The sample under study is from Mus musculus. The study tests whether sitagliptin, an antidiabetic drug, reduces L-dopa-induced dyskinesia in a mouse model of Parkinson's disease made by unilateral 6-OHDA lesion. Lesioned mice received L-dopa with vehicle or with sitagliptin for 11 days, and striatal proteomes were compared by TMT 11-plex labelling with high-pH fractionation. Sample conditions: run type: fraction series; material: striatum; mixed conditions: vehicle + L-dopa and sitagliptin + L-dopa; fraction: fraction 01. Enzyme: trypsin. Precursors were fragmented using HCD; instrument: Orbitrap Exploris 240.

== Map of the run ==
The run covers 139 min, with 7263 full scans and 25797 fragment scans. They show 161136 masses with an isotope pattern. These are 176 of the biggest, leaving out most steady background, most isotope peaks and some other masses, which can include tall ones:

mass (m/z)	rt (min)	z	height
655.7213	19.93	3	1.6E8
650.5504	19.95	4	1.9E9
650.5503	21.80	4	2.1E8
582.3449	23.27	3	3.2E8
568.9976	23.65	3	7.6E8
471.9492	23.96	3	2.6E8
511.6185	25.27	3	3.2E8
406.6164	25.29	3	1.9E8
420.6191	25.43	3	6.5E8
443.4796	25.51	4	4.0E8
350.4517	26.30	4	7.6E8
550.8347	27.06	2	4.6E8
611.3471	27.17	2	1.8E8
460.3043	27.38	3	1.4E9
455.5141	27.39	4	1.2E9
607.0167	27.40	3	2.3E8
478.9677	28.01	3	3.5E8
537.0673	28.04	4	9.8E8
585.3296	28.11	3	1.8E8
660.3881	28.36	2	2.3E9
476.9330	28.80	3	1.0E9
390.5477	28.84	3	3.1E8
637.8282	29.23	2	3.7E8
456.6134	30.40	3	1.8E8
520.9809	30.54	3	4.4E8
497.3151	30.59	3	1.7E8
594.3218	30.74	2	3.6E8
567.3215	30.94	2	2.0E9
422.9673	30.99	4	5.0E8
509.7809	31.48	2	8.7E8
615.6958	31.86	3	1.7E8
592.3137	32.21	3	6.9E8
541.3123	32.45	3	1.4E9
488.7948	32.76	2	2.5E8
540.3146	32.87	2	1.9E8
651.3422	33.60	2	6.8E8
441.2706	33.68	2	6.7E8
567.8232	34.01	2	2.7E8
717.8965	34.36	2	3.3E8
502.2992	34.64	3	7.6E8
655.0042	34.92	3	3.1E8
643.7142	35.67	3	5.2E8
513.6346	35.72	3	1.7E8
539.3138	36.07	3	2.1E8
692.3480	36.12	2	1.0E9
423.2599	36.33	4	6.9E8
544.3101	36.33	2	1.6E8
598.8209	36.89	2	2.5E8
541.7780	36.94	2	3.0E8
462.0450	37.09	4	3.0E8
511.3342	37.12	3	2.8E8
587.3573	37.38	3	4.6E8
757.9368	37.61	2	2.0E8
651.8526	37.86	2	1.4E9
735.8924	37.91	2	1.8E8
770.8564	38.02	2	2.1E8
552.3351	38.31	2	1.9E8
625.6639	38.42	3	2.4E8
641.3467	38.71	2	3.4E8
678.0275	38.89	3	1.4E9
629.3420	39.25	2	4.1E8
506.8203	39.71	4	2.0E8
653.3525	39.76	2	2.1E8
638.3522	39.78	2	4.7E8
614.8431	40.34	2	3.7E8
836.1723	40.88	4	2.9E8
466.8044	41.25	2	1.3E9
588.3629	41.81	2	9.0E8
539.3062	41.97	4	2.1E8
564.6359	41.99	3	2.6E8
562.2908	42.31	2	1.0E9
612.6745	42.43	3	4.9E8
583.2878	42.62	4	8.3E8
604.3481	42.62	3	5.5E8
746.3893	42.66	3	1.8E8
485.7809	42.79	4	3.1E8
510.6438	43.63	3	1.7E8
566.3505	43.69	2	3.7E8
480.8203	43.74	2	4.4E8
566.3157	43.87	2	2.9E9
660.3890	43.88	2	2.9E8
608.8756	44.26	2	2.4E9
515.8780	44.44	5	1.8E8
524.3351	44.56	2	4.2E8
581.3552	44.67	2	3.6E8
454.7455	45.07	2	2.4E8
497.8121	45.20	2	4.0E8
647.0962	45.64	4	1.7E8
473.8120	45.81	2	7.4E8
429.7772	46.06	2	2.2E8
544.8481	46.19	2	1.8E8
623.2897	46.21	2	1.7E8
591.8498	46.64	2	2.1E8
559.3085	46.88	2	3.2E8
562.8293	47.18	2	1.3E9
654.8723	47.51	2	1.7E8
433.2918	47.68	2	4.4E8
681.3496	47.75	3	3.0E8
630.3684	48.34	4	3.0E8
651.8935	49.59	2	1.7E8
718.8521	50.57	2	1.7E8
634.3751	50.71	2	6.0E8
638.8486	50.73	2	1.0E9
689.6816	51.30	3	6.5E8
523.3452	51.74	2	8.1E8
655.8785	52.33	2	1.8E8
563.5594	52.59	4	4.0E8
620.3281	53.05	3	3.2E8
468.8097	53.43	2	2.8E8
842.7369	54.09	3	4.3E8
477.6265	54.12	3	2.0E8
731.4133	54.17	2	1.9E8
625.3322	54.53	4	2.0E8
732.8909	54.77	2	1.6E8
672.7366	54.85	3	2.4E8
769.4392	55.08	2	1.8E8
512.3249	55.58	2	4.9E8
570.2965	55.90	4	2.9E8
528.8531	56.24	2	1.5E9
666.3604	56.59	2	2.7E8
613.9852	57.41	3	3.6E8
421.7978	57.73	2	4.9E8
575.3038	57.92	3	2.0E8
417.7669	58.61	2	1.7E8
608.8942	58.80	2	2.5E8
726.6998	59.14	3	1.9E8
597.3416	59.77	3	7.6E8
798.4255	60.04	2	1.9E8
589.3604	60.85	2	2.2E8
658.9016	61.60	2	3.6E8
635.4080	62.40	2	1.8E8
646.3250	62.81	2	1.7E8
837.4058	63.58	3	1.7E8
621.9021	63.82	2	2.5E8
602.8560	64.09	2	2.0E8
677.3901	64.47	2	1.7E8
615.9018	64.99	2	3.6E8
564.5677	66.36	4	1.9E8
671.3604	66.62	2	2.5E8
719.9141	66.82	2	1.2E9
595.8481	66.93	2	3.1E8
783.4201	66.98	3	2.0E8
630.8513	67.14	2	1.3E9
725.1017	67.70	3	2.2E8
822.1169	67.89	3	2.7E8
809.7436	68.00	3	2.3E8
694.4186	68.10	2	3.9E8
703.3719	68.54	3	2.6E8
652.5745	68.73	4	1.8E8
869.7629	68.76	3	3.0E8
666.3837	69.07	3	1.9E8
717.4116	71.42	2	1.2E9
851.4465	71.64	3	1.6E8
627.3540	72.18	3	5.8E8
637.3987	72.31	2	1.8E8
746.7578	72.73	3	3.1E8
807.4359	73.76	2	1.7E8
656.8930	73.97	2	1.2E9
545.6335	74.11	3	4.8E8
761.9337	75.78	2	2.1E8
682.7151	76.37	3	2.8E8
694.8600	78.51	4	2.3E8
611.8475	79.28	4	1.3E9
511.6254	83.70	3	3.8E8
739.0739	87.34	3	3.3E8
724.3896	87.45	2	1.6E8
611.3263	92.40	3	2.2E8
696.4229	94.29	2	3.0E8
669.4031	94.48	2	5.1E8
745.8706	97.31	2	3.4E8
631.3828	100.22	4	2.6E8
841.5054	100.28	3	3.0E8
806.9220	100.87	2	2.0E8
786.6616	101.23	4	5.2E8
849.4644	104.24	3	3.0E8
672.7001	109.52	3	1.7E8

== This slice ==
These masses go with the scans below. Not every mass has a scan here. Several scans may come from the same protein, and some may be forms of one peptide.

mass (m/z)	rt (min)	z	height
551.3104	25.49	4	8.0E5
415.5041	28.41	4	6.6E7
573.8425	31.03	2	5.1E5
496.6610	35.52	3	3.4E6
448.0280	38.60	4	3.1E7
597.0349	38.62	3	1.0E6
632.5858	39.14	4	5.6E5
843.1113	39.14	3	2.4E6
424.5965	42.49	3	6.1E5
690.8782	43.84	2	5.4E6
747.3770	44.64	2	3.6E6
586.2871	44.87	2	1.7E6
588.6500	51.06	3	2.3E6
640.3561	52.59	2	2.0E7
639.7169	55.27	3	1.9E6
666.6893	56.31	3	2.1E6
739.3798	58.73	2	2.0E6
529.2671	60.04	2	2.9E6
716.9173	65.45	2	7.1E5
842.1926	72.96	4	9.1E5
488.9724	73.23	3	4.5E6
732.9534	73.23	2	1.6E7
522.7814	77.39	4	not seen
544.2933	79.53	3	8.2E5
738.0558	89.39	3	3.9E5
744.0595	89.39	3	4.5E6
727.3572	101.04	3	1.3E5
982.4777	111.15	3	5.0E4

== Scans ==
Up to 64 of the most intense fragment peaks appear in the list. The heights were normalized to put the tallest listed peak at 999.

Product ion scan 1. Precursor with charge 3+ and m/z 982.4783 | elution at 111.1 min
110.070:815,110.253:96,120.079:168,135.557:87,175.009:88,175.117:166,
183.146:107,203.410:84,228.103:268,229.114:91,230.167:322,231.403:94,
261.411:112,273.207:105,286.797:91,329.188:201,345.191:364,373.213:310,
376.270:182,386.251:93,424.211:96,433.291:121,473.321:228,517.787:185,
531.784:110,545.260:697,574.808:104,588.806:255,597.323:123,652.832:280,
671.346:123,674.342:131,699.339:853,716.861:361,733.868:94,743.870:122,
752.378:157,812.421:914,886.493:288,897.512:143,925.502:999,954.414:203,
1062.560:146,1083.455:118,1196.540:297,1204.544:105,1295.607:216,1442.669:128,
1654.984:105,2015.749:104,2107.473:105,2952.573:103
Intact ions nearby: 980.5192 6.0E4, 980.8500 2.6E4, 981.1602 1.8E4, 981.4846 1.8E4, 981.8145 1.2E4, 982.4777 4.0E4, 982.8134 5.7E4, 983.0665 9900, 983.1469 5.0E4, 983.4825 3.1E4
Best match: (+229.16)-DPQELLHNQQAFVIEFFDGDTPR
Reliability: confident
From: Centrosomal protein of 170 kDa protein B (Cep170b, Q80U49)
Peak labels: 175.117: y1+; 373.213: y3+; 545.260: y5+; 954.414: y8+; 1083.455: y9+; 1196.540: y10+; 1295.607: y11+; 1442.669: y12+; 345.191: b1+; 699.339: b4+; 812.421: b5+; 925.502: b6+; 1062.560: b7+; 531.784: b7++; 588.806: b8++; 652.832: b9++; 716.861: b10++; 752.378: b11++; 743.870: b11-NH3++; 671.346: a4+; 897.512: a6+; 110.070: immonium H; 120.079: immonium F; 230.167: whole tag

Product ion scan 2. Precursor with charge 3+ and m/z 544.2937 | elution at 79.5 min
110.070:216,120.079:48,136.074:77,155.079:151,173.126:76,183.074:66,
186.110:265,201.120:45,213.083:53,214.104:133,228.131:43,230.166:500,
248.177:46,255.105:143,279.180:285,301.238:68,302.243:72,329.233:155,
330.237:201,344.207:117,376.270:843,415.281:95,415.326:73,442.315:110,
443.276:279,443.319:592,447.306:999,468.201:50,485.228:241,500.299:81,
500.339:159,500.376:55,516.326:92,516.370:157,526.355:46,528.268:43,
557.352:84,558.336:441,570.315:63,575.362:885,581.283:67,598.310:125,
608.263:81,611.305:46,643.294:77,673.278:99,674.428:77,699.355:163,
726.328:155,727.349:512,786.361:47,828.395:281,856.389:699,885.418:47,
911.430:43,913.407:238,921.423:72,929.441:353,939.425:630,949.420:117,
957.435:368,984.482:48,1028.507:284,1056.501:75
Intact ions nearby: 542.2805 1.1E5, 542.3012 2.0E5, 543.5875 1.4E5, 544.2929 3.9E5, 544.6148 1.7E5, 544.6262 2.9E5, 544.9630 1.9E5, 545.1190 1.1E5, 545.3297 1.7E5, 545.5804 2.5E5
Best match: no reliable match

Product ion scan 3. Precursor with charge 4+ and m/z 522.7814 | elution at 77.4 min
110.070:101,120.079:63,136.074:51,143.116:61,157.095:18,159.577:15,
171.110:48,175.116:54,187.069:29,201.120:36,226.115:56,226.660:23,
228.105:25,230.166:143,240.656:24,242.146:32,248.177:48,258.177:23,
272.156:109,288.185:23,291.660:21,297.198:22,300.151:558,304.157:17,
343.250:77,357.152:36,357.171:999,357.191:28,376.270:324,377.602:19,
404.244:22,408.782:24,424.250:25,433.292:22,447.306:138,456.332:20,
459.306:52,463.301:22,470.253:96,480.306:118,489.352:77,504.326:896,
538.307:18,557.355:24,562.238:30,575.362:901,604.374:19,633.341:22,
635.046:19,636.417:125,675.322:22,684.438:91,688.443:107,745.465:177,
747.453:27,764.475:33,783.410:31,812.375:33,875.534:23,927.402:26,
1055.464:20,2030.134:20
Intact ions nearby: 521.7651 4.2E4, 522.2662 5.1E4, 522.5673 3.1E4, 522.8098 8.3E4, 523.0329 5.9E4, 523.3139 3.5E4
Best match: (+229.16)-LHIVDLLQDHLEEER
Reliability: probable
From: Cullin-7 (Cul7, Q8VE73)
Peak labels: 175.116: y1+; 304.157: y2+; 562.238: y4+; 675.322: y5+; 812.375: y6+; 927.402: y7+; 1055.464: y8+; 343.250: b1+; 480.306: b2+; 240.656: b2++; 297.198: b3++; 404.244: b5++; 110.070: immonium H; 230.166: whole tag

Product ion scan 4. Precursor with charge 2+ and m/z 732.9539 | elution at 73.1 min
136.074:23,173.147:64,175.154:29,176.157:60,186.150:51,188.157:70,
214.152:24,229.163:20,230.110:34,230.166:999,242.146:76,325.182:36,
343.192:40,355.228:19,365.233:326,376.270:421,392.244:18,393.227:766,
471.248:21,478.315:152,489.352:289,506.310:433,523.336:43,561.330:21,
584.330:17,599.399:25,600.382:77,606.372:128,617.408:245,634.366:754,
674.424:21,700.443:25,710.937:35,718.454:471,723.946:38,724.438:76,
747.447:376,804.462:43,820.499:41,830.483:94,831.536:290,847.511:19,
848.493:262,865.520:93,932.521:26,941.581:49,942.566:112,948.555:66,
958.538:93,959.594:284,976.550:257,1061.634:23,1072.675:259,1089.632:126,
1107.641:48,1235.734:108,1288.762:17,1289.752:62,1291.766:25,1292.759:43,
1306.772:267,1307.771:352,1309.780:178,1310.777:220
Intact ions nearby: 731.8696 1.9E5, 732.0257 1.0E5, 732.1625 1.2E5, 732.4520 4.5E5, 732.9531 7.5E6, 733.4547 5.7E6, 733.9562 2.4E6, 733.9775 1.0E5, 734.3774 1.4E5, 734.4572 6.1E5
Best match: (+229.16)-YIQLTQLK(+229.16)
Reliability: confident
From: Tetratricopeptide repeat protein 9B (Ttc9b, Q9D6E4)
Peak labels: 376.270: y1+; 489.352: y2+; 617.408: y3+; 718.454: y4+; 831.536: y5+; 959.594: y6+; 1072.675: y7+; 393.227: b1+; 506.310: b2+; 634.366: b3+; 747.447: b4+; 848.493: b5+; 976.550: b6+; 1089.632: b7+; 599.399: y3-H2O+; 600.382: y3-NH3+; 700.443: y4-H2O+; 941.581: y6-H2O+; 942.566: y6-NH3+; 830.483: b5-H2O+; 958.538: b6-H2O+; 365.233: a1+; 478.315: a2+; 606.372: a3+; 820.499: a5+; 948.555: a6+; 1061.634: a7+; 723.946: precursor-H2O++; 724.438: precursor-NH3++; 214.152: internal IQ-CO; 230.110: internal TQ; 242.146: internal IQ; 325.182: internal QLT-H2O; 343.192: internal QLT; 355.228: internal IQL; 471.248: internal QLTQ; 136.074: immonium Y; 230.166: whole tag

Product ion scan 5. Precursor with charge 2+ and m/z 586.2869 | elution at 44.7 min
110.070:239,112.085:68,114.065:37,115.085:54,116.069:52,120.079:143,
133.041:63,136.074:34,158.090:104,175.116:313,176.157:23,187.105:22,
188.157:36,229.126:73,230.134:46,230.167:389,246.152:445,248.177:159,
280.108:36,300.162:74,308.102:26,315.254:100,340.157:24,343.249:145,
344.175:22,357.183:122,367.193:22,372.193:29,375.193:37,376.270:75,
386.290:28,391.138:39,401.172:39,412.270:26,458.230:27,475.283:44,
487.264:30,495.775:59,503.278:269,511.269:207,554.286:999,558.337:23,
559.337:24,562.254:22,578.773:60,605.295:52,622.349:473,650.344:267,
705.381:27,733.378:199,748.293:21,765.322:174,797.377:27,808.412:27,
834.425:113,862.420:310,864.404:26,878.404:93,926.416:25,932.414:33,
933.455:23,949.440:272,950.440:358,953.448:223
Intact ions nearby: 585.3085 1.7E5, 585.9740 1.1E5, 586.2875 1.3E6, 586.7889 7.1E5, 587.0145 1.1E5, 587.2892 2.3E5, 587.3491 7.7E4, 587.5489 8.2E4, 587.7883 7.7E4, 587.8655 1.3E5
Best match: (+229.16)-LC(+57.02)FM(+15.99)EAR
Reliability: confident
From: KIF-binding protein (Kifbp, Q6ZPU9)
Peak labels: 175.116: y1+; 246.152: y2+; 375.193: y3+; 343.249: b1+; 503.278: b2+; 650.344: b3+; 797.377: b4+; 926.416: b5+; 158.090: y1-NH3+; 229.126: y2-NH3+; 357.183: y3-H2O+; 458.230: y4-CH4SO+; 605.295: y5-CH4SO+; 765.322: y6-CH4SO+; 733.378: b4-CH4SO+; 862.420: b5-CH4SO+; 933.455: b6-CH4SO+; 315.254: a1+; 475.283: a2+; 622.349: a3+; 554.286: precursor-CH4SO++; 112.085: immonium R-NH3; 120.079: immonium F; 133.041: immonium C(cam); 230.167: whole tag

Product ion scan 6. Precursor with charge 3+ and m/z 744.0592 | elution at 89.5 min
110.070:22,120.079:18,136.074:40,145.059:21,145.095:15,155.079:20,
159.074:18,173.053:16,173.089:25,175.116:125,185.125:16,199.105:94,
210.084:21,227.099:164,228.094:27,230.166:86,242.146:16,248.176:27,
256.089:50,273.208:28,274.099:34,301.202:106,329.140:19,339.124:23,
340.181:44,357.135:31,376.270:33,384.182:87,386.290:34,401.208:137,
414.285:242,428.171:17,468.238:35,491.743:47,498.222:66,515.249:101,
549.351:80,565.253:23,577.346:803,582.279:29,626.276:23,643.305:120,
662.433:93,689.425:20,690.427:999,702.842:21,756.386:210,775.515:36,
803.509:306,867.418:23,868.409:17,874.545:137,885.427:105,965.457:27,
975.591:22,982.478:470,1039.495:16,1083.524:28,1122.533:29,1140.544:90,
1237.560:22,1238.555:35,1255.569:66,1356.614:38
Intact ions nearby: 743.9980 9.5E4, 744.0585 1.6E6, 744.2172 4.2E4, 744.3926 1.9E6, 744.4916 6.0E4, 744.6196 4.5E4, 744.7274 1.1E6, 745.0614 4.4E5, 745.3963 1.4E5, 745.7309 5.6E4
Best match: (+229.16)-ALYLIATN(+0.98)GTPELQNPER
Reliability: confident
From: Serine/threonine-protein kinase PAK 3 (Pak3, Q61036)
Peak labels: 175.116: y1+; 401.208: y3+; 515.249: y4+; 643.305: y5+; 756.386: y6+; 885.427: y7+; 982.478: y8+; 491.743: y8++; 1083.524: y9+; 1140.544: y10+; 1255.569: y11+; 1356.614: y12+; 301.202: b1+; 414.285: b2+; 577.346: b3+; 690.427: b4+; 803.509: b5+; 874.545: b6+; 975.591: b7+; 384.182: y3-NH3+; 498.222: y4-NH3+; 626.276: y5-NH3+; 867.418: y7-H2O+; 868.409: y7-NH3+; 965.457: y8-NH3+; 1122.533: y10-H2O+; 1237.560: y11-H2O+; 1238.555: y11-NH3+; 273.208: a1+; 386.290: a2+; 549.351: a3+; 662.433: a4+; 775.515: a5+; 145.059: internal N(+0.98)G-CO; 145.095: internal AT-CO; 155.079: internal AT-H2O; 159.074: internal GT; 173.053: internal N(+0.98)G; 173.089: internal AT; 185.125: internal IA; 199.105: internal TP; 227.099: internal PE; 242.146: internal LQ; 256.089: internal TN(+0.98)G-H2O; 274.099: internal TN(+0.98)G; 340.181: internal PEL; 468.238: internal PELQ; 582.279: internal PELQN; 136.074: immonium Y; 230.166: whole tag

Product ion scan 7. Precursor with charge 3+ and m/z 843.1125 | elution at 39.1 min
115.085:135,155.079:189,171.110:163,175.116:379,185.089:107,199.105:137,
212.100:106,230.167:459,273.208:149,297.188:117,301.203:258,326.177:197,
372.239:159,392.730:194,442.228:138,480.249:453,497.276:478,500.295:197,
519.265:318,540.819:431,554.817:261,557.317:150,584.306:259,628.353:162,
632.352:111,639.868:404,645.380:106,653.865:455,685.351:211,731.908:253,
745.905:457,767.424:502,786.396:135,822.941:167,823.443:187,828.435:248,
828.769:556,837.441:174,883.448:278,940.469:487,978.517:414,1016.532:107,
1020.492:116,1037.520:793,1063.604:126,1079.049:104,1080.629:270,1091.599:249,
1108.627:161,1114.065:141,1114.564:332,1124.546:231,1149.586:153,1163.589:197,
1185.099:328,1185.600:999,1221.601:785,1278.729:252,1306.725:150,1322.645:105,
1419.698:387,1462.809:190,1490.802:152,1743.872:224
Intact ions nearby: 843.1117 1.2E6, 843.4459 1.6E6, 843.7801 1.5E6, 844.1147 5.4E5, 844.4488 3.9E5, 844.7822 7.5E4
Best match: (+229.16)-AAQGARPGGLPTPSPGPTTSPGPAR
Reliability: confident
From: Tetratricopeptide repeat protein 9B (Ttc9b, Q9D6E4)
Peak labels: 175.116: y1+; 497.276: y5+; 584.306: y6+; 685.351: y7+; 786.396: y8+; 883.448: y9+; 442.228: y9++; 940.469: y10+; 1037.520: y11+; 519.265: y11++; 1124.546: y12+; 1221.601: y13+; 1322.645: y14+; 1419.698: y15+; 1743.872: y19+; 1114.065: y24++; 301.203: b1+; 372.239: b2+; 500.295: b3+; 557.317: b4+; 628.353: b5+; 392.730: b6++; 1108.627: b10+; 554.817: b10++; 1306.725: b12+; 653.865: b12++; 1490.802: b14+; 745.905: b14++; 822.941: b16++; 326.177: y3-NH3+; 480.249: y5-NH3+; 1020.492: y11-NH3+; 767.424: b6-NH3+; 978.517: b9-NH3+; 1091.599: b10-NH3+; 273.208: a1+; 1080.629: a10+; 1278.729: a12+; 1462.809: a14+; 837.441: precursor-NH3+++; 155.079: internal PG; 171.110: internal GL; 185.089: internal PS; 199.105: internal PT; 212.100: internal PGG; 230.167: whole tag; 823.443: b16++ M+1; 1114.564: y24++ M+1

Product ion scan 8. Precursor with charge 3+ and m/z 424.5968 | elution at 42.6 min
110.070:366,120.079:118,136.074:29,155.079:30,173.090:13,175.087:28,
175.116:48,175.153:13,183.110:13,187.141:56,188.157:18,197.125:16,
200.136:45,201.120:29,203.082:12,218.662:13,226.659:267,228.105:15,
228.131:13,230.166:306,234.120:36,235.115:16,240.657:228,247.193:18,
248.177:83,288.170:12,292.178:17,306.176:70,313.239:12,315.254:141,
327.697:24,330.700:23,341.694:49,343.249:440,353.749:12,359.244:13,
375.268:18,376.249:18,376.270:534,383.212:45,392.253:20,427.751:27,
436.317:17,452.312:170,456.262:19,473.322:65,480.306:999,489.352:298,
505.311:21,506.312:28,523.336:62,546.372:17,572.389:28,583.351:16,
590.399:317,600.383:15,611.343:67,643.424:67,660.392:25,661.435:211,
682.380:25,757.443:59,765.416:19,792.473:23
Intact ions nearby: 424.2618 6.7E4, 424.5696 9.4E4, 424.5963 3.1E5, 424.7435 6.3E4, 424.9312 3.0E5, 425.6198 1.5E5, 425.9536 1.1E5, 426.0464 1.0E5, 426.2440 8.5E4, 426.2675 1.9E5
Best match: (+229.16)-LHMATLK(+229.16)
Reliability: confident
From: StAR-related lipid transfer protein 7, mitochondrial (Stard7, Q8R1R3)
Peak labels: 376.270: y1+; 489.352: y2+; 590.399: y3+; 661.435: y4+; 792.473: y5+; 343.249: b1+; 480.306: b2+; 240.657: b2++; 611.343: b3+; 306.176: b3++; 682.380: b4+; 341.694: b4++; 359.244: y1-NH3+; 572.389: y3-H2O+; 643.424: y4-H2O+; 456.262: y6-H2O++; 765.416: b5-H2O+; 383.212: b5-H2O++; 315.254: a1+; 452.312: a2+; 583.351: a3+; 155.079: internal AT-H2O; 173.090: internal AT; 175.087: internal MA-CO; 203.082: internal MA; 110.070: immonium H; 230.166: whole tag

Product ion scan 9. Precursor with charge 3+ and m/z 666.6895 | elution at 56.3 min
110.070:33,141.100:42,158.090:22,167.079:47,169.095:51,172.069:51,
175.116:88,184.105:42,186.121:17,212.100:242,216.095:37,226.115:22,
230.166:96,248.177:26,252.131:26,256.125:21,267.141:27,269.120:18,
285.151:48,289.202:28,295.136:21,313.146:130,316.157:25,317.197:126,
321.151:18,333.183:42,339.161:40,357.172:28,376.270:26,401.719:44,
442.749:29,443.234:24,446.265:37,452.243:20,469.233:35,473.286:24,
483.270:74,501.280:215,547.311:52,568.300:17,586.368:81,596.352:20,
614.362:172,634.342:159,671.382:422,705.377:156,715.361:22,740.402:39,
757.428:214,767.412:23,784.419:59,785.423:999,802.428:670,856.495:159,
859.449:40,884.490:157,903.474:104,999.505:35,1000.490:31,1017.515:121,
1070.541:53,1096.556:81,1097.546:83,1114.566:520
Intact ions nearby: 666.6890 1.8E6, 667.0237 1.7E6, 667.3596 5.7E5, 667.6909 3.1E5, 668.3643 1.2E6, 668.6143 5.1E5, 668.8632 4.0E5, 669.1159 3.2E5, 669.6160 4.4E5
Best match: (+229.16)-SPSLGNVPNTPASTISAR
Reliability: confident
From: Centrosomal protein of 170 kDa protein B (Cep170b, Q80U49)
Peak labels: 175.116: y1+; 333.183: y3+; 446.265: y4+; 547.311: y5+; 634.342: y6+; 705.377: y7+; 802.428: y8+; 401.719: y8++; 903.474: y9+; 452.243: y9++; 1017.515: y10+; 1114.566: y11+; 317.197: b1+; 501.280: b3+; 614.362: b4+; 671.382: b5+; 785.423: b6+; 884.490: b7+; 158.090: y1-NH3+; 316.157: y3-NH3+; 784.419: y8-H2O+; 443.234: y9-H2O++; 999.505: y10-H2O+; 1000.490: y10-NH3+; 1096.556: y11-H2O+; 1097.546: y11-NH3+; 483.270: b3-H2O+; 596.352: b4-H2O+; 767.412: b6-H2O+; 289.202: a1+; 473.286: a3+; 586.368: a4+; 757.428: a6+; 856.495: a7+; 141.100: internal PA-CO; 169.095: internal PA; 172.069: internal GN; 184.105: internal PN-CO; 212.100: internal PN; 216.095: internal NT; 256.125: internal PAS; 285.151: internal LGN; 295.136: internal PNT-H2O; 313.146: internal PNT; 357.172: internal TPAS; 469.233: internal PSLGN; 568.300: internal PSLGNV; 230.166: whole tag

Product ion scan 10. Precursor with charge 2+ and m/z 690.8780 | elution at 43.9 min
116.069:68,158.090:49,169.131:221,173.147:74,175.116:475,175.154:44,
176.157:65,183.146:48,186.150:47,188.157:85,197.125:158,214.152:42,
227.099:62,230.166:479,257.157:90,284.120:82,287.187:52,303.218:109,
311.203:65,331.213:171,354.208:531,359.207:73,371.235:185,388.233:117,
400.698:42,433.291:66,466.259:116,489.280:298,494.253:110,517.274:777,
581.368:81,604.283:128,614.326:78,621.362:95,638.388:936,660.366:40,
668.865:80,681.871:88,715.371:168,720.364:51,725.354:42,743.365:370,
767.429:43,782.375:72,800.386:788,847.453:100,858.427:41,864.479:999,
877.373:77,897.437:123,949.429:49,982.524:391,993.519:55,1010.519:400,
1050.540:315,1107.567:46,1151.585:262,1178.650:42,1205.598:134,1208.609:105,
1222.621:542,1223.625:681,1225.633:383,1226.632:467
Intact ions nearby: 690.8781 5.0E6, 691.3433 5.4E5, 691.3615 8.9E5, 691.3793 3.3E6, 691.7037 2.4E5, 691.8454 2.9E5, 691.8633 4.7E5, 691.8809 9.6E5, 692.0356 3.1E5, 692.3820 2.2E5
Best match: (+229.16)-TGEPEGPLPVR
Reliability: confident
From: Centrosomal protein of 170 kDa protein B (Cep170b, Q80U49)
Peak labels: 175.116: y1+; 371.235: y3+; 581.368: y5+; 638.388: y6+; 767.429: y7+; 864.479: y8+; 993.519: y9+; 1050.540: y10+; 331.213: b1+; 388.233: b2+; 517.274: b3+; 614.326: b4+; 743.365: b5+; 800.386: b6+; 897.437: b7+; 1010.519: b8+; 1107.567: b9+; 158.090: y1-NH3+; 257.157: y2-NH3+; 354.208: y3-NH3+; 621.362: y6-NH3+; 847.453: y8-NH3+; 725.354: b5-H2O+; 782.375: b6-H2O+; 303.218: a1+; 489.280: a3+; 715.371: a5+; 982.524: a8+; 681.871: precursor-H2O++; 169.131: internal PV-CO; 197.125: internal PV; 227.099: internal EP; 284.120: internal GEP; 494.253: internal PEGPL; 230.166: whole tag

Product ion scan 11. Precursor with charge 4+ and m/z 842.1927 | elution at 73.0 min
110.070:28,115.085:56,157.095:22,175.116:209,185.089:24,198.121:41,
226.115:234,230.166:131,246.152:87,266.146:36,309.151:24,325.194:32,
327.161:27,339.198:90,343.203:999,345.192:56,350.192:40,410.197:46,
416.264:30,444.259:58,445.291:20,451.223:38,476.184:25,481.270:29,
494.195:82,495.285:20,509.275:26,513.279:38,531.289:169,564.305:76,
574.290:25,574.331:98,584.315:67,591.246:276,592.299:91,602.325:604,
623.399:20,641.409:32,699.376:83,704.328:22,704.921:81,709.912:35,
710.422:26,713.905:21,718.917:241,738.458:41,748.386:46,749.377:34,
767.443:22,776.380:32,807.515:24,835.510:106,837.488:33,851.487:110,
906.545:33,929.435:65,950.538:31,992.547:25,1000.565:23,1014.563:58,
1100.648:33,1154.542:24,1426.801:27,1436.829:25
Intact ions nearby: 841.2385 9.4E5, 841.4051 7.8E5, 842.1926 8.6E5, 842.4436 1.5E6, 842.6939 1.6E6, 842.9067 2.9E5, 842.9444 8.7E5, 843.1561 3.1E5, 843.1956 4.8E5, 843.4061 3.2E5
Best match: (+229.16)-DVSAPPPVSK(+229.16)PPAPTQPSPQPQIPC(+47.98)PAR
Reliability: probable
From: Pyruvate dehydrogenase protein X component, mitochondrial (Pdhx, Q8BKZ9)
Peak labels: 175.116: y1+; 246.152: y2+; 343.203: y3+; 494.195: y4+; 591.246: y5+; 704.328: y6+; 929.435: y8+; 1154.542: y10+; 345.192: b1+; 444.259: b2+; 531.289: b3+; 602.325: b4+; 699.376: b5+; 992.547: b8+; 1436.829: b10+; 718.917: b10++; 767.443: b11++; 851.487: b13++; 950.538: b15++; 1014.563: b16++; 325.194: y3-H2O+; 476.184: y4-H2O+; 513.279: b3-H2O+; 584.315: b4-H2O+; 709.912: b10-H2O++; 416.264: a2+; 574.331: a4+; 157.095: internal PS-CO; 185.089: internal PS; 198.121: internal QP-CO; 226.115: internal QP; 266.146: internal APP; 309.151: internal PTQ-H2O; 327.161: internal PTQ; 339.198: internal PQI; 410.197: internal QPSP; 445.291: internal SK(+229.16); 451.223: internal PQPQ; 564.305: internal PQPQI; 592.299: internal PPAPTQ; 623.399: internal K(+229.16)PPA; 641.409: internal PVSK(+229.16); 738.458: internal PPVSK(+229.16); 835.510: internal PPPVSK(+229.16); 230.166: whole tag

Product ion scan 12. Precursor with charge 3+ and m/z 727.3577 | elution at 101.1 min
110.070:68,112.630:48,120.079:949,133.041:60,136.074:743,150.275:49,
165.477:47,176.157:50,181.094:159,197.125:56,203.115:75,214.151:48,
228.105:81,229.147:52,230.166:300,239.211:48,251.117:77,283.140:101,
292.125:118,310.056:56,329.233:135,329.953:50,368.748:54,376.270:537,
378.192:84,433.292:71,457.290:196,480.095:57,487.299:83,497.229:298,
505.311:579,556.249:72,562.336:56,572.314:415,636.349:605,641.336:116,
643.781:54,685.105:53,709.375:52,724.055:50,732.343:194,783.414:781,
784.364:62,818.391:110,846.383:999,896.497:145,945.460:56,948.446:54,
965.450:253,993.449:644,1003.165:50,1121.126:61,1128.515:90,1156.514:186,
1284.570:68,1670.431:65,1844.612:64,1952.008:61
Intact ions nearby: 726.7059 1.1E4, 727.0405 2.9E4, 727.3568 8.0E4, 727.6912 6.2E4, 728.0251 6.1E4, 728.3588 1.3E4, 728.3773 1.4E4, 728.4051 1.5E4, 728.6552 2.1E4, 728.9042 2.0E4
Best match: (+229.16)-VQDC(+57.02)NFYQIFMEK(+229.16)
Reliability: confident
From: Ubiquitin carboxyl-terminal hydrolase CYLD (Cyld, Q80TQ2)
Peak labels: 376.270: y1+; 505.311: y2+; 636.349: y3+; 783.414: y4+; 896.497: y5+; 329.233: b1+; 457.290: b2+; 572.314: b3+; 732.343: b4+; 846.383: b5+; 993.449: b6+; 1156.514: b7+; 1284.570: b8+; 487.299: y2-H2O+; 818.391: a5+; 965.450: a6+; 1128.515: a7+; 292.125: internal YQ; 120.079: immonium F; 133.041: immonium C(cam); 136.074: immonium Y; 230.166: whole tag

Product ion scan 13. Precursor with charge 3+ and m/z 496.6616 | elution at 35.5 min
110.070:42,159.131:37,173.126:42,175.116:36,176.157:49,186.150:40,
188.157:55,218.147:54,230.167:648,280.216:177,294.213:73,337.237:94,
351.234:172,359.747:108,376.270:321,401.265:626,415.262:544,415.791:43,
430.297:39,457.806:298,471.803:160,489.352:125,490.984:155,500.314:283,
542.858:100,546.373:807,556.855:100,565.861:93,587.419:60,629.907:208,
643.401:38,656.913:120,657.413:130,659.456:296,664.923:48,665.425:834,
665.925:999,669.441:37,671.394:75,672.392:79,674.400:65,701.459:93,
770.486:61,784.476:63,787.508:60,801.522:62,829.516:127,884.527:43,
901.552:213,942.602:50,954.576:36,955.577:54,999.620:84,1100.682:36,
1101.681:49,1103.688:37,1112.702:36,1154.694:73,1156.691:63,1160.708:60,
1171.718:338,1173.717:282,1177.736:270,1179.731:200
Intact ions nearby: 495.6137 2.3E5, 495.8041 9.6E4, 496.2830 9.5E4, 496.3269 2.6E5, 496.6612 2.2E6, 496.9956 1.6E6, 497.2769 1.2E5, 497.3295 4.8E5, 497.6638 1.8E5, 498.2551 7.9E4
Best match: (+229.16)-K(+229.16)NQIGLK(+229.16)
Reliability: confident
From: Ubiquitin carboxyl-terminal hydrolase CYLD (Cyld, Q80TQ2)
Peak labels: 376.270: y1+; 489.352: y2+; 546.373: y3+; 659.456: y4+; 787.508: y5+; 901.552: y6+; 587.419: b1+; 294.213: b1++; 701.459: b2+; 351.234: b2++; 829.516: b3+; 415.262: b3++; 942.602: b4+; 471.803: b4++; 999.620: b5+; 500.314: b5++; 1112.702: b6+; 556.855: b6++; 770.486: y5-NH3+; 884.527: y6-NH3+; 801.522: a3+; 490.984: precursor-NH3+++; 230.167: whole tag

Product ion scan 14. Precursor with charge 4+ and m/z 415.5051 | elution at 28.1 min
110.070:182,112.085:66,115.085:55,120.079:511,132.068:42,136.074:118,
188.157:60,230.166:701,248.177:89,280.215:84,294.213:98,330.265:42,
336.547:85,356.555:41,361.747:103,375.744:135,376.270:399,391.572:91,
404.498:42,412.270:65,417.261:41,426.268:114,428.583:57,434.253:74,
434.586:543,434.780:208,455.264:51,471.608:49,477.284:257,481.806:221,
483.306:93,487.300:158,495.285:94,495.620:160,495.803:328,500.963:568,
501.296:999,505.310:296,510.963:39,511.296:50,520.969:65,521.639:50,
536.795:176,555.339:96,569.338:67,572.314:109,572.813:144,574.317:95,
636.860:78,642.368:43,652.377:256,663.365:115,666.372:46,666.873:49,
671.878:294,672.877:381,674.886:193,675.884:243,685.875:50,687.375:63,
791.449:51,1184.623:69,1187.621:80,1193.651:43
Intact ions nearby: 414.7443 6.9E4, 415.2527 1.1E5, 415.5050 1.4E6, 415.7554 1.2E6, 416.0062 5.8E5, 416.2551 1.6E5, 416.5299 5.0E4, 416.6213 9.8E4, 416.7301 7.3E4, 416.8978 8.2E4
Best match: (+229.16)-K(+229.16)YTRFEK(+229.16)
Reliability: confident
From: Serine/threonine-protein kinase PAK 3 (Pak3, Q61036)
Peak labels: 376.270: y1+; 505.310: y2+; 652.377: y3+; 455.264: y5++; 536.795: y6++; 294.213: b1++; 375.744: b2++; 426.268: b3++; 336.547: b4+++; 642.368: b6++; 428.583: b6+++; 487.300: y2-H2O+; 791.449: y4-NH3+; 417.261: b3-H2O++; 495.803: b4-NH3++; 569.338: b5-NH3++; 112.085: immonium R-NH3; 120.079: immonium F; 136.074: immonium Y; 230.166: whole tag

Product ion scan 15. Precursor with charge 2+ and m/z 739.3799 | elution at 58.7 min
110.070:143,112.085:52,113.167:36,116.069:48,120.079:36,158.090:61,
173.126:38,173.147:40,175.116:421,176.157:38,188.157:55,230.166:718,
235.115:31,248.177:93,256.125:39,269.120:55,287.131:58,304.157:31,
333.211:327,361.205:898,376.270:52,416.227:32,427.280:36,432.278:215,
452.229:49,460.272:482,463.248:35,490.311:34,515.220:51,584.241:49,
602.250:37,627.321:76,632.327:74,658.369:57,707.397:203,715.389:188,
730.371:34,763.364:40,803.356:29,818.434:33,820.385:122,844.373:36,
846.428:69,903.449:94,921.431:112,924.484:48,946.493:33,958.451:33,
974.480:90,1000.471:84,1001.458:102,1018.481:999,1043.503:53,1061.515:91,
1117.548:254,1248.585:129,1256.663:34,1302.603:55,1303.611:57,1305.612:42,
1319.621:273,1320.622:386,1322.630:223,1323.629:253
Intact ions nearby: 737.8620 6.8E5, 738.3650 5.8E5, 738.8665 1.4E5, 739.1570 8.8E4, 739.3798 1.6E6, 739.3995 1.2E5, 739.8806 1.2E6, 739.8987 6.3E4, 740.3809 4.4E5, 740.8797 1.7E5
Best match: (+229.16)-MVPTGMGASLER
Reliability: confident
From: Heterogeneous nuclear ribonucleoprotein M (Hnrnpm, Q9D0E1)
Peak labels: 175.116: y1+; 304.157: y2+; 632.327: y6+; 763.364: y7+; 820.385: y8+; 921.431: y9+; 1018.481: y10+; 1117.548: y11+; 361.205: b1+; 460.272: b2+; 658.369: b4+; 715.389: b5+; 846.428: b6+; 903.449: b7+; 974.480: b8+; 1061.515: b9+; 158.090: y1-NH3+; 287.131: y2-NH3+; 803.356: y8-NH3+; 1000.471: y10-H2O+; 1001.458: y10-NH3+; 1043.503: b9-H2O+; 333.211: a1+; 432.278: a2+; 818.434: a6+; 946.493: a8+; 730.371: precursor-H2O++; 256.125: internal PTG; 515.220: internal PTGMGA; 112.085: immonium R-NH3; 230.166: whole tag

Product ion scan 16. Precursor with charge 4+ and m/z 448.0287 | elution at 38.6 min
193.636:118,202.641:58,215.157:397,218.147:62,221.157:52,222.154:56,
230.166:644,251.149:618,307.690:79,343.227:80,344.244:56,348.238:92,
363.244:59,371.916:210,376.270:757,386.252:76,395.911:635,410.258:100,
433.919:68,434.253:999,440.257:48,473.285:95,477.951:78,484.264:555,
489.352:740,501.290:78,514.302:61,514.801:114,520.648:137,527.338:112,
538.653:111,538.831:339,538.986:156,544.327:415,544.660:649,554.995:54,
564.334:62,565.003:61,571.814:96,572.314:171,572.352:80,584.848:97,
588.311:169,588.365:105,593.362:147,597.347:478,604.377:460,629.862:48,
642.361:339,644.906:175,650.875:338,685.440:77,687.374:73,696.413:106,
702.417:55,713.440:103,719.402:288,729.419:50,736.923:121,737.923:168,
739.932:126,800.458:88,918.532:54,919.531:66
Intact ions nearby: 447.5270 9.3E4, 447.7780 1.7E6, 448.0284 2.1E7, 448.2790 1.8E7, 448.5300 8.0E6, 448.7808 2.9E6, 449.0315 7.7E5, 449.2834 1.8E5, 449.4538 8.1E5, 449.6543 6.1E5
Best match: (+229.16)-RDLVK(+229.16)DDIK(+229.16)
Reliability: confident
From: Pyruvate dehydrogenase protein X component, mitochondrial (Pdhx, Q8BKZ9)
Peak labels: 376.270: y1+; 489.352: y2+; 604.377: y3+; 719.402: y4+; 538.831: y5++; 588.365: y6++; 644.906: y7++; 702.417: y8++; 193.636: b1++; 501.290: b2+; 251.149: b2++; 307.690: b3++; 713.440: b4+; 593.362: b6++; 395.911: b6+++; 650.875: b7++; 434.253: b7+++; 484.264: b2-NH3+; 597.347: b3-NH3+; 696.413: b4-NH3+; 527.338: b5-NH3++; 584.848: b6-NH3++; 642.361: b7-NH3++; 473.285: internal K(+229.16)D; 572.352: internal VK(+229.16)D; 588.311: internal K(+229.16)DD; 687.374: internal VK(+229.16)DD; 230.166: whole tag

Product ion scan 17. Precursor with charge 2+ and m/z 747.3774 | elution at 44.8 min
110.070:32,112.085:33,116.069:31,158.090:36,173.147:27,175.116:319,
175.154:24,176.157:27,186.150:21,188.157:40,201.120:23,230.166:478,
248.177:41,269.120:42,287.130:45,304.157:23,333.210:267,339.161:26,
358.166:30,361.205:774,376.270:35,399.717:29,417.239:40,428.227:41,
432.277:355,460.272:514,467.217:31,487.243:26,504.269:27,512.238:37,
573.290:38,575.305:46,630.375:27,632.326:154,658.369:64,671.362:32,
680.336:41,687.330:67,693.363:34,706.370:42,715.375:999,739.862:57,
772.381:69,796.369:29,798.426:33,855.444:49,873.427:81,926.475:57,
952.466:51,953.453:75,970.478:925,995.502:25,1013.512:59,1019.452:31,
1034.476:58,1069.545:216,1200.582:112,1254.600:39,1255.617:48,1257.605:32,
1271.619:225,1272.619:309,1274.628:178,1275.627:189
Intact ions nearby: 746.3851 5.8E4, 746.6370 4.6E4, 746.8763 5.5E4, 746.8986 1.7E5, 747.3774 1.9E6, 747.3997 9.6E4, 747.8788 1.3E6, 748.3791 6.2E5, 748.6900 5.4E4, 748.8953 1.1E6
Relative to scan 15, the neutral mass is about 15.99 Da heavier. The peaks in common include that scan's b1+, b2+, b4+, y1+, y2+ and y6+. Moved by the same mass: that scan's y10+ to 1034.476.
Best match: (+229.16)-MVPTGM(+15.99)GASLER
Reliability: confident
From: Heterogeneous nuclear ribonucleoprotein M (Hnrnpm, Q9D0E1)
Peak labels: 175.116: y1+; 304.157: y2+; 417.239: y3+; 504.269: y4+; 575.305: y5+; 632.326: y6+; 1034.476: y10+; 361.205: b1+; 460.272: b2+; 658.369: b4+; 158.090: y1-NH3+; 287.130: y2-NH3+; 487.243: y4-NH3+; 772.381: y8-CH4SO+; 873.427: y9-CH4SO+; 970.478: y10-CH4SO+; 1069.545: y11-CH4SO+; 798.426: b6-CH4SO+; 855.444: b7-CH4SO+; 1013.512: b9-CH4SO+; 333.210: a1+; 432.277: a2+; 630.375: a4+; 715.375: precursor-CH4SO++; 112.085: immonium R-NH3; 230.166: whole tag

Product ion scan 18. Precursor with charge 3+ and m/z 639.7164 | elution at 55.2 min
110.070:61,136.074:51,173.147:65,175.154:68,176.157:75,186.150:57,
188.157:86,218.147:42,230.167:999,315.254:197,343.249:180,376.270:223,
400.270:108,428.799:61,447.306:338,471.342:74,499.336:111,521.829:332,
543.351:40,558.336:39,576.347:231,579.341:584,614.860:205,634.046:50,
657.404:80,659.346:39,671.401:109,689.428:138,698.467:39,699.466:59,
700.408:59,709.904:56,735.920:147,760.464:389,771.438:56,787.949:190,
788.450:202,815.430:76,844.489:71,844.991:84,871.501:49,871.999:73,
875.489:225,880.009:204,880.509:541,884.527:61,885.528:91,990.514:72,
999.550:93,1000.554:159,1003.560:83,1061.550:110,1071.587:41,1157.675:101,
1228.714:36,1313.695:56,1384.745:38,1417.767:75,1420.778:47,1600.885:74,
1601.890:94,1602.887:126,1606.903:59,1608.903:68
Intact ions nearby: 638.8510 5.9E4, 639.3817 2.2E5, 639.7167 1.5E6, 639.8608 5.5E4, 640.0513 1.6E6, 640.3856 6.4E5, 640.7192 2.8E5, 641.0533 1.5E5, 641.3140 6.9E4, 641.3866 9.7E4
Best match: (+229.16)-IGVK(+229.16)ADDALEAK(+229.16)
Reliability: confident
From: C-Jun-amino-terminal kinase-interacting protein 1 (Mapk8ip1, Q9WVI9)
Peak labels: 376.270: y1+; 447.306: y2+; 576.347: y3+; 689.428: y4+; 760.464: y5+; 875.489: y6+; 990.514: y7+; 1061.550: y8+; 709.904: y9++; 787.949: y11++; 343.249: b1+; 400.270: b2+; 499.336: b3+; 428.799: b4++; 521.829: b6++; 1157.675: b7+; 579.341: b7++; 1228.714: b8+; 614.860: b8++; 671.401: b9++; 735.920: b10++; 771.438: b11++; 558.336: y3-H2O+; 315.254: a1+; 471.342: a3+; 634.046: precursor-NH3+++; 659.346: internal K(+229.16)ADD; 230.167: whole tag; 788.450: y11++ M+1

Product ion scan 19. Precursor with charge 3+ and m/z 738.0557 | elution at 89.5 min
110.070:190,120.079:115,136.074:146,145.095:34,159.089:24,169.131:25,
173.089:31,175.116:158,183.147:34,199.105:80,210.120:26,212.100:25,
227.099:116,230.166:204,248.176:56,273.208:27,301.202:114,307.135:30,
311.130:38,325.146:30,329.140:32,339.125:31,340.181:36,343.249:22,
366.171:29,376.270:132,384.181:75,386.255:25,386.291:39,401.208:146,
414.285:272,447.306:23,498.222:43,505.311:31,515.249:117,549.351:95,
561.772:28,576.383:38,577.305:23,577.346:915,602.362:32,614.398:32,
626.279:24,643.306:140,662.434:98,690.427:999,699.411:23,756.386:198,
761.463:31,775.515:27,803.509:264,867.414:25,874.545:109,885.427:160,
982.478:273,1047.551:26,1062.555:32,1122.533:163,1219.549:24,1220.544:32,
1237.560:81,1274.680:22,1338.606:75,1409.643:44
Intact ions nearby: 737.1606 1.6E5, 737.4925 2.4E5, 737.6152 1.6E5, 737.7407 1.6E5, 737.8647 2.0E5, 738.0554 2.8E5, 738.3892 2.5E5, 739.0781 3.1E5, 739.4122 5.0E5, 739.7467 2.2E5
Against scan 6, the neutral mass is about 18.01 Da lighter. Shared peaks include that scan's b6+, y1+, y3+, y4+, y5+, y6+, y7+ and y8+. Moved by the same mass: that scan's y11+ to 1237.560, y12+ to 1338.606.
Best match: (+229.16)-ALYLIATN(-17.03)GTPELQNPER
Reliability: likely
From: Serine/threonine-protein kinase PAK 3 (Pak3, Q61036), if the peptide is right
Peak labels: 175.116: y1+; 401.208: y3+; 515.249: y4+; 643.306: y5+; 756.386: y6+; 885.427: y7+; 982.478: y8+; 1237.560: y11+; 1338.606: y12+; 1409.643: y13+; 301.202: b1+; 414.285: b2+; 577.346: b3+; 690.427: b4+; 803.509: b5+; 874.545: b6+; 384.181: y3-NH3+; 498.222: y4-NH3+; 626.279: y5-NH3+; 867.414: y7-H2O+; 1122.533: y10-H2O+; 561.772: y10-H2O++; 1219.549: y11-H2O+; 1220.544: y11-NH3+; 273.208: a1+; 386.291: a2+; 549.351: a3+; 662.434: a4+; 775.515: a5+; 145.095: internal AT-CO; 173.089: internal AT; 199.105: internal TP; 212.100: internal NP; 227.099: internal PE; 340.181: internal PEL; 136.074: immonium Y; 230.166: whole tag

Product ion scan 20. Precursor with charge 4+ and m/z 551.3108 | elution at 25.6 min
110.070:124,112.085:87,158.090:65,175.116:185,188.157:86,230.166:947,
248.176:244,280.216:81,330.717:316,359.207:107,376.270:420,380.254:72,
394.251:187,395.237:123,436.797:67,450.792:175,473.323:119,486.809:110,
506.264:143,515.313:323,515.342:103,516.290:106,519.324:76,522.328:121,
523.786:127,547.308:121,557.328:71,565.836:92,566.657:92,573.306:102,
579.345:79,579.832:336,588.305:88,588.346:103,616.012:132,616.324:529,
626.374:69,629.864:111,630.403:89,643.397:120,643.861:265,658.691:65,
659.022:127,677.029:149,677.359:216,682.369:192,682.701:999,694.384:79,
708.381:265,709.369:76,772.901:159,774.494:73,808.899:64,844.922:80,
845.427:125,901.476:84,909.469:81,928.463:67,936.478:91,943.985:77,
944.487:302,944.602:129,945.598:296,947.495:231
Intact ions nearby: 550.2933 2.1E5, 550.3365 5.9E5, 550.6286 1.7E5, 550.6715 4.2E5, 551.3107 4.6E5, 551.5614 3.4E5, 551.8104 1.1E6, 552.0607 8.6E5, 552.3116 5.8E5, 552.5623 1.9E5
Best match: (+229.16)-K(+229.16)AAATAANTGPRQPFSR
Reliability: probable
From: Centrosomal protein of 170 kDa protein B (Cep170b, Q80U49)
Peak labels: 175.116: y1+; 506.264: y4+; 944.487: y8+; 772.901: y15++; 486.809: b6++; 522.328: b7++; 579.345: b8++; 629.864: b9++; 158.090: y1-NH3+; 616.324: y5-H2O+; 112.085: immonium R-NH3; 230.166: whole tag

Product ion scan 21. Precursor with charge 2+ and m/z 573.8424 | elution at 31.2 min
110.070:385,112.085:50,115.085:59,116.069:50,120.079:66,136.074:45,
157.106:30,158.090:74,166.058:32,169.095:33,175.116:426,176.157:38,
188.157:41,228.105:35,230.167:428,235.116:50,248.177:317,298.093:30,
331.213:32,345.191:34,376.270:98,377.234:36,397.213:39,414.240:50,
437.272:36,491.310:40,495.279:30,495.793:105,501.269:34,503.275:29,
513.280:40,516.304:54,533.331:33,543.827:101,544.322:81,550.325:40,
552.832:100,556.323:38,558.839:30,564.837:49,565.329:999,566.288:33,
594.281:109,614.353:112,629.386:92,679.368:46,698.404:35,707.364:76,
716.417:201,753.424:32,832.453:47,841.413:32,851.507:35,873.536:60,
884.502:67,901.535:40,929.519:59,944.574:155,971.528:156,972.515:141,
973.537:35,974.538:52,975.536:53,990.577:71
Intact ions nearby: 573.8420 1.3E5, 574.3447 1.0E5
Best match: (+229.16)-FRLSPAAR
Reliability: confident
From: Pyruvate dehydrogenase protein X component, mitochondrial (Pdhx, Q8BKZ9)
Peak labels: 175.116: y1+; 414.240: y4+; 501.269: y5+; 614.353: y6+; 377.234: b1+; 533.331: b2+; 901.535: b6+; 157.106: y1-H2O+; 158.090: y1-NH3+; 397.213: y4-NH3+; 753.424: y7-NH3+; 516.304: b2-NH3+; 629.386: b3-NH3+; 716.417: b4-NH3+; 884.502: b6-NH3+; 873.536: a6+; 564.837: precursor-H2O++; 565.329: precursor-NH3++; 112.085: immonium R-NH3; 120.079: immonium F; 230.167: whole tag

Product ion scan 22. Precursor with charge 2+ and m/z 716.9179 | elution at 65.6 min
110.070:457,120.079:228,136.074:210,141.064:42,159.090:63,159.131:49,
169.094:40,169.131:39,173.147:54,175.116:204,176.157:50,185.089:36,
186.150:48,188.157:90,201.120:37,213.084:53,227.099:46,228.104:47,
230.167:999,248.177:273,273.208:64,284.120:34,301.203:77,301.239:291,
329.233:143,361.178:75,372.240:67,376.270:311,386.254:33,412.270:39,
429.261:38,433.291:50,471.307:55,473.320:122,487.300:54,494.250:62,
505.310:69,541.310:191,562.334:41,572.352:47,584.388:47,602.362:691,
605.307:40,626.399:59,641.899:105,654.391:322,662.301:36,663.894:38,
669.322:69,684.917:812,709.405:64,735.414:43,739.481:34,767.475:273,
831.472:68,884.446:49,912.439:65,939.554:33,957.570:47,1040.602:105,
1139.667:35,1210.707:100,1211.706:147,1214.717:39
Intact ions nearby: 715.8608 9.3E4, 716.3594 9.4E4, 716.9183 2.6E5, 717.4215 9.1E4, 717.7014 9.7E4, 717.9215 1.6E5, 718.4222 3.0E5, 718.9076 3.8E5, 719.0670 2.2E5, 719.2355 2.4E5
Best match: (+229.16)-VM(+15.99)ELLPEK(+229.16)
Reliability: confident
From: Rab3 GTPase-activating protein non-catalytic subunit (Rab3gap2, Q8BMG7)
Peak labels: 376.270: y1+; 505.310: y2+; 602.362: y3+; 957.570: y6+; 329.233: b1+; 605.307: b3+; 831.472: b5+; 487.300: y2-H2O+; 939.554: y6-H2O+; 1040.602: y7-CH4SO+; 412.270: b2-CH4SO+; 541.310: b3-CH4SO+; 654.391: b4-CH4SO+; 767.475: b5-CH4SO+; 301.239: a1+; 684.917: precursor-CH4SO++; 230.167: whole tag

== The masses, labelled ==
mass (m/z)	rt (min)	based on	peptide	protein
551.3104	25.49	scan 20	(+229.16)-K(+229.16)AAATAANTGPRQPFSR	Cep170b
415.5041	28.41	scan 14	(+229.16)-K(+229.16)YTRFEK(+229.16)	Pak3
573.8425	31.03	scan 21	(+229.16)-FRLSPAAR	Pdhx
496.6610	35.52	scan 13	(+229.16)-K(+229.16)NQIGLK(+229.16)	Cyld
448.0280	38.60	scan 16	(+229.16)-RDLVK(+229.16)DDIK(+229.16)	Pdhx
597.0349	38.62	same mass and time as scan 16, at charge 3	(+229.16)-RDLVK(+229.16)DDIK(+229.16)	Pdhx
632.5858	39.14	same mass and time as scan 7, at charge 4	(+229.16)-AAQGARPGGLPTPSPGPTTSPGPAR	Ttc9b
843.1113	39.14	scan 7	(+229.16)-AAQGARPGGLPTPSPGPTTSPGPAR	Ttc9b
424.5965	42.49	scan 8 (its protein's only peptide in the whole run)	(+229.16)-LHMATLK(+229.16)	Stard7 (rests on one peptide)
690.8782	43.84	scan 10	(+229.16)-TGEPEGPLPVR	Cep170b
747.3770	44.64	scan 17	(+229.16)-MVPTGM(+15.99)GASLER	Hnrnpm
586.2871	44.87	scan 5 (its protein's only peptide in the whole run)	(+229.16)-LC(+57.02)FM(+15.99)EAR	Kifbp (rests on one peptide)
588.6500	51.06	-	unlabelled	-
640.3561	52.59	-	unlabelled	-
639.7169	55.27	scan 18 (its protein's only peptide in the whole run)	(+229.16)-IGVK(+229.16)ADDALEAK(+229.16)	Mapk8ip1 (rests on one peptide)
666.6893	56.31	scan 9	(+229.16)-SPSLGNVPNTPASTISAR	Cep170b
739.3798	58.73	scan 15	(+229.16)-MVPTGMGASLER	Hnrnpm
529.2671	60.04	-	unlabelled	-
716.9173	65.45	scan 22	(+229.16)-VM(+15.99)ELLPEK(+229.16)	Rab3gap2
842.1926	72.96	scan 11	(+229.16)-DVSAPPPVSK(+229.16)PPAPTQPSPQPQIPC(+47.98)PAR	Pdhx
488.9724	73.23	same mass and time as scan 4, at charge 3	(+229.16)-YIQLTQLK(+229.16)	Ttc9b
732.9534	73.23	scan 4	(+229.16)-YIQLTQLK(+229.16)	Ttc9b
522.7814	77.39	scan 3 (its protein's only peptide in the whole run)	(+229.16)-LHIVDLLQDHLEEER	Cul7 (rests on one peptide)
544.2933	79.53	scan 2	unlabelled	-
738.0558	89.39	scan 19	(+229.16)-ALYLIATN(-17.03)GTPELQNPER (uncertain)	Pak3, if the peptide is right
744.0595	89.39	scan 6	(+229.16)-ALYLIATN(+0.98)GTPELQNPER	Pak3
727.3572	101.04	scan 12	(+229.16)-VQDC(+57.02)NFYQIFMEK(+229.16)	Cyld
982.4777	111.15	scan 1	(+229.16)-DPQELLHNQQAFVIEFFDGDTPR	Cep170b

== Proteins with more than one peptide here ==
- Scans 1, 9, 10 and 20: 4 peptides of Centrosomal protein of 170 kDa protein B (Cep170b, Q80U49). These scans cover residues 393-415, 684-694, 1207-1223 and 1347-1364 of its 1574 residues.
- Scans 4 and 7: 2 peptides of Tetratricopeptide repeat protein 9B (Ttc9b, Q9D6E4). These scans cover residues 95-119 and 208-215 of its 239 residues.
- Scans 6 and 14: 2 peptides of Serine/threonine-protein kinase PAK 3 (Pak3, Q61036). These scans cover residues 282-288 and 485-502 of its 559 residues. Scan 19 may belong here too.
- Scans 11, 16 and 21: 3 peptides of Pyruvate dehydrogenase protein X component, mitochondrial (Pdhx, Q8BKZ9). These scans cover residues 146-173, 182-189 and 317-325 of its 501 residues.
- Scans 12 and 13: 2 peptides of Ubiquitin carboxyl-terminal hydrolase CYLD (Cyld, Q80TQ2). These scans cover residues 67-73 and 705-717 of its 952 residues.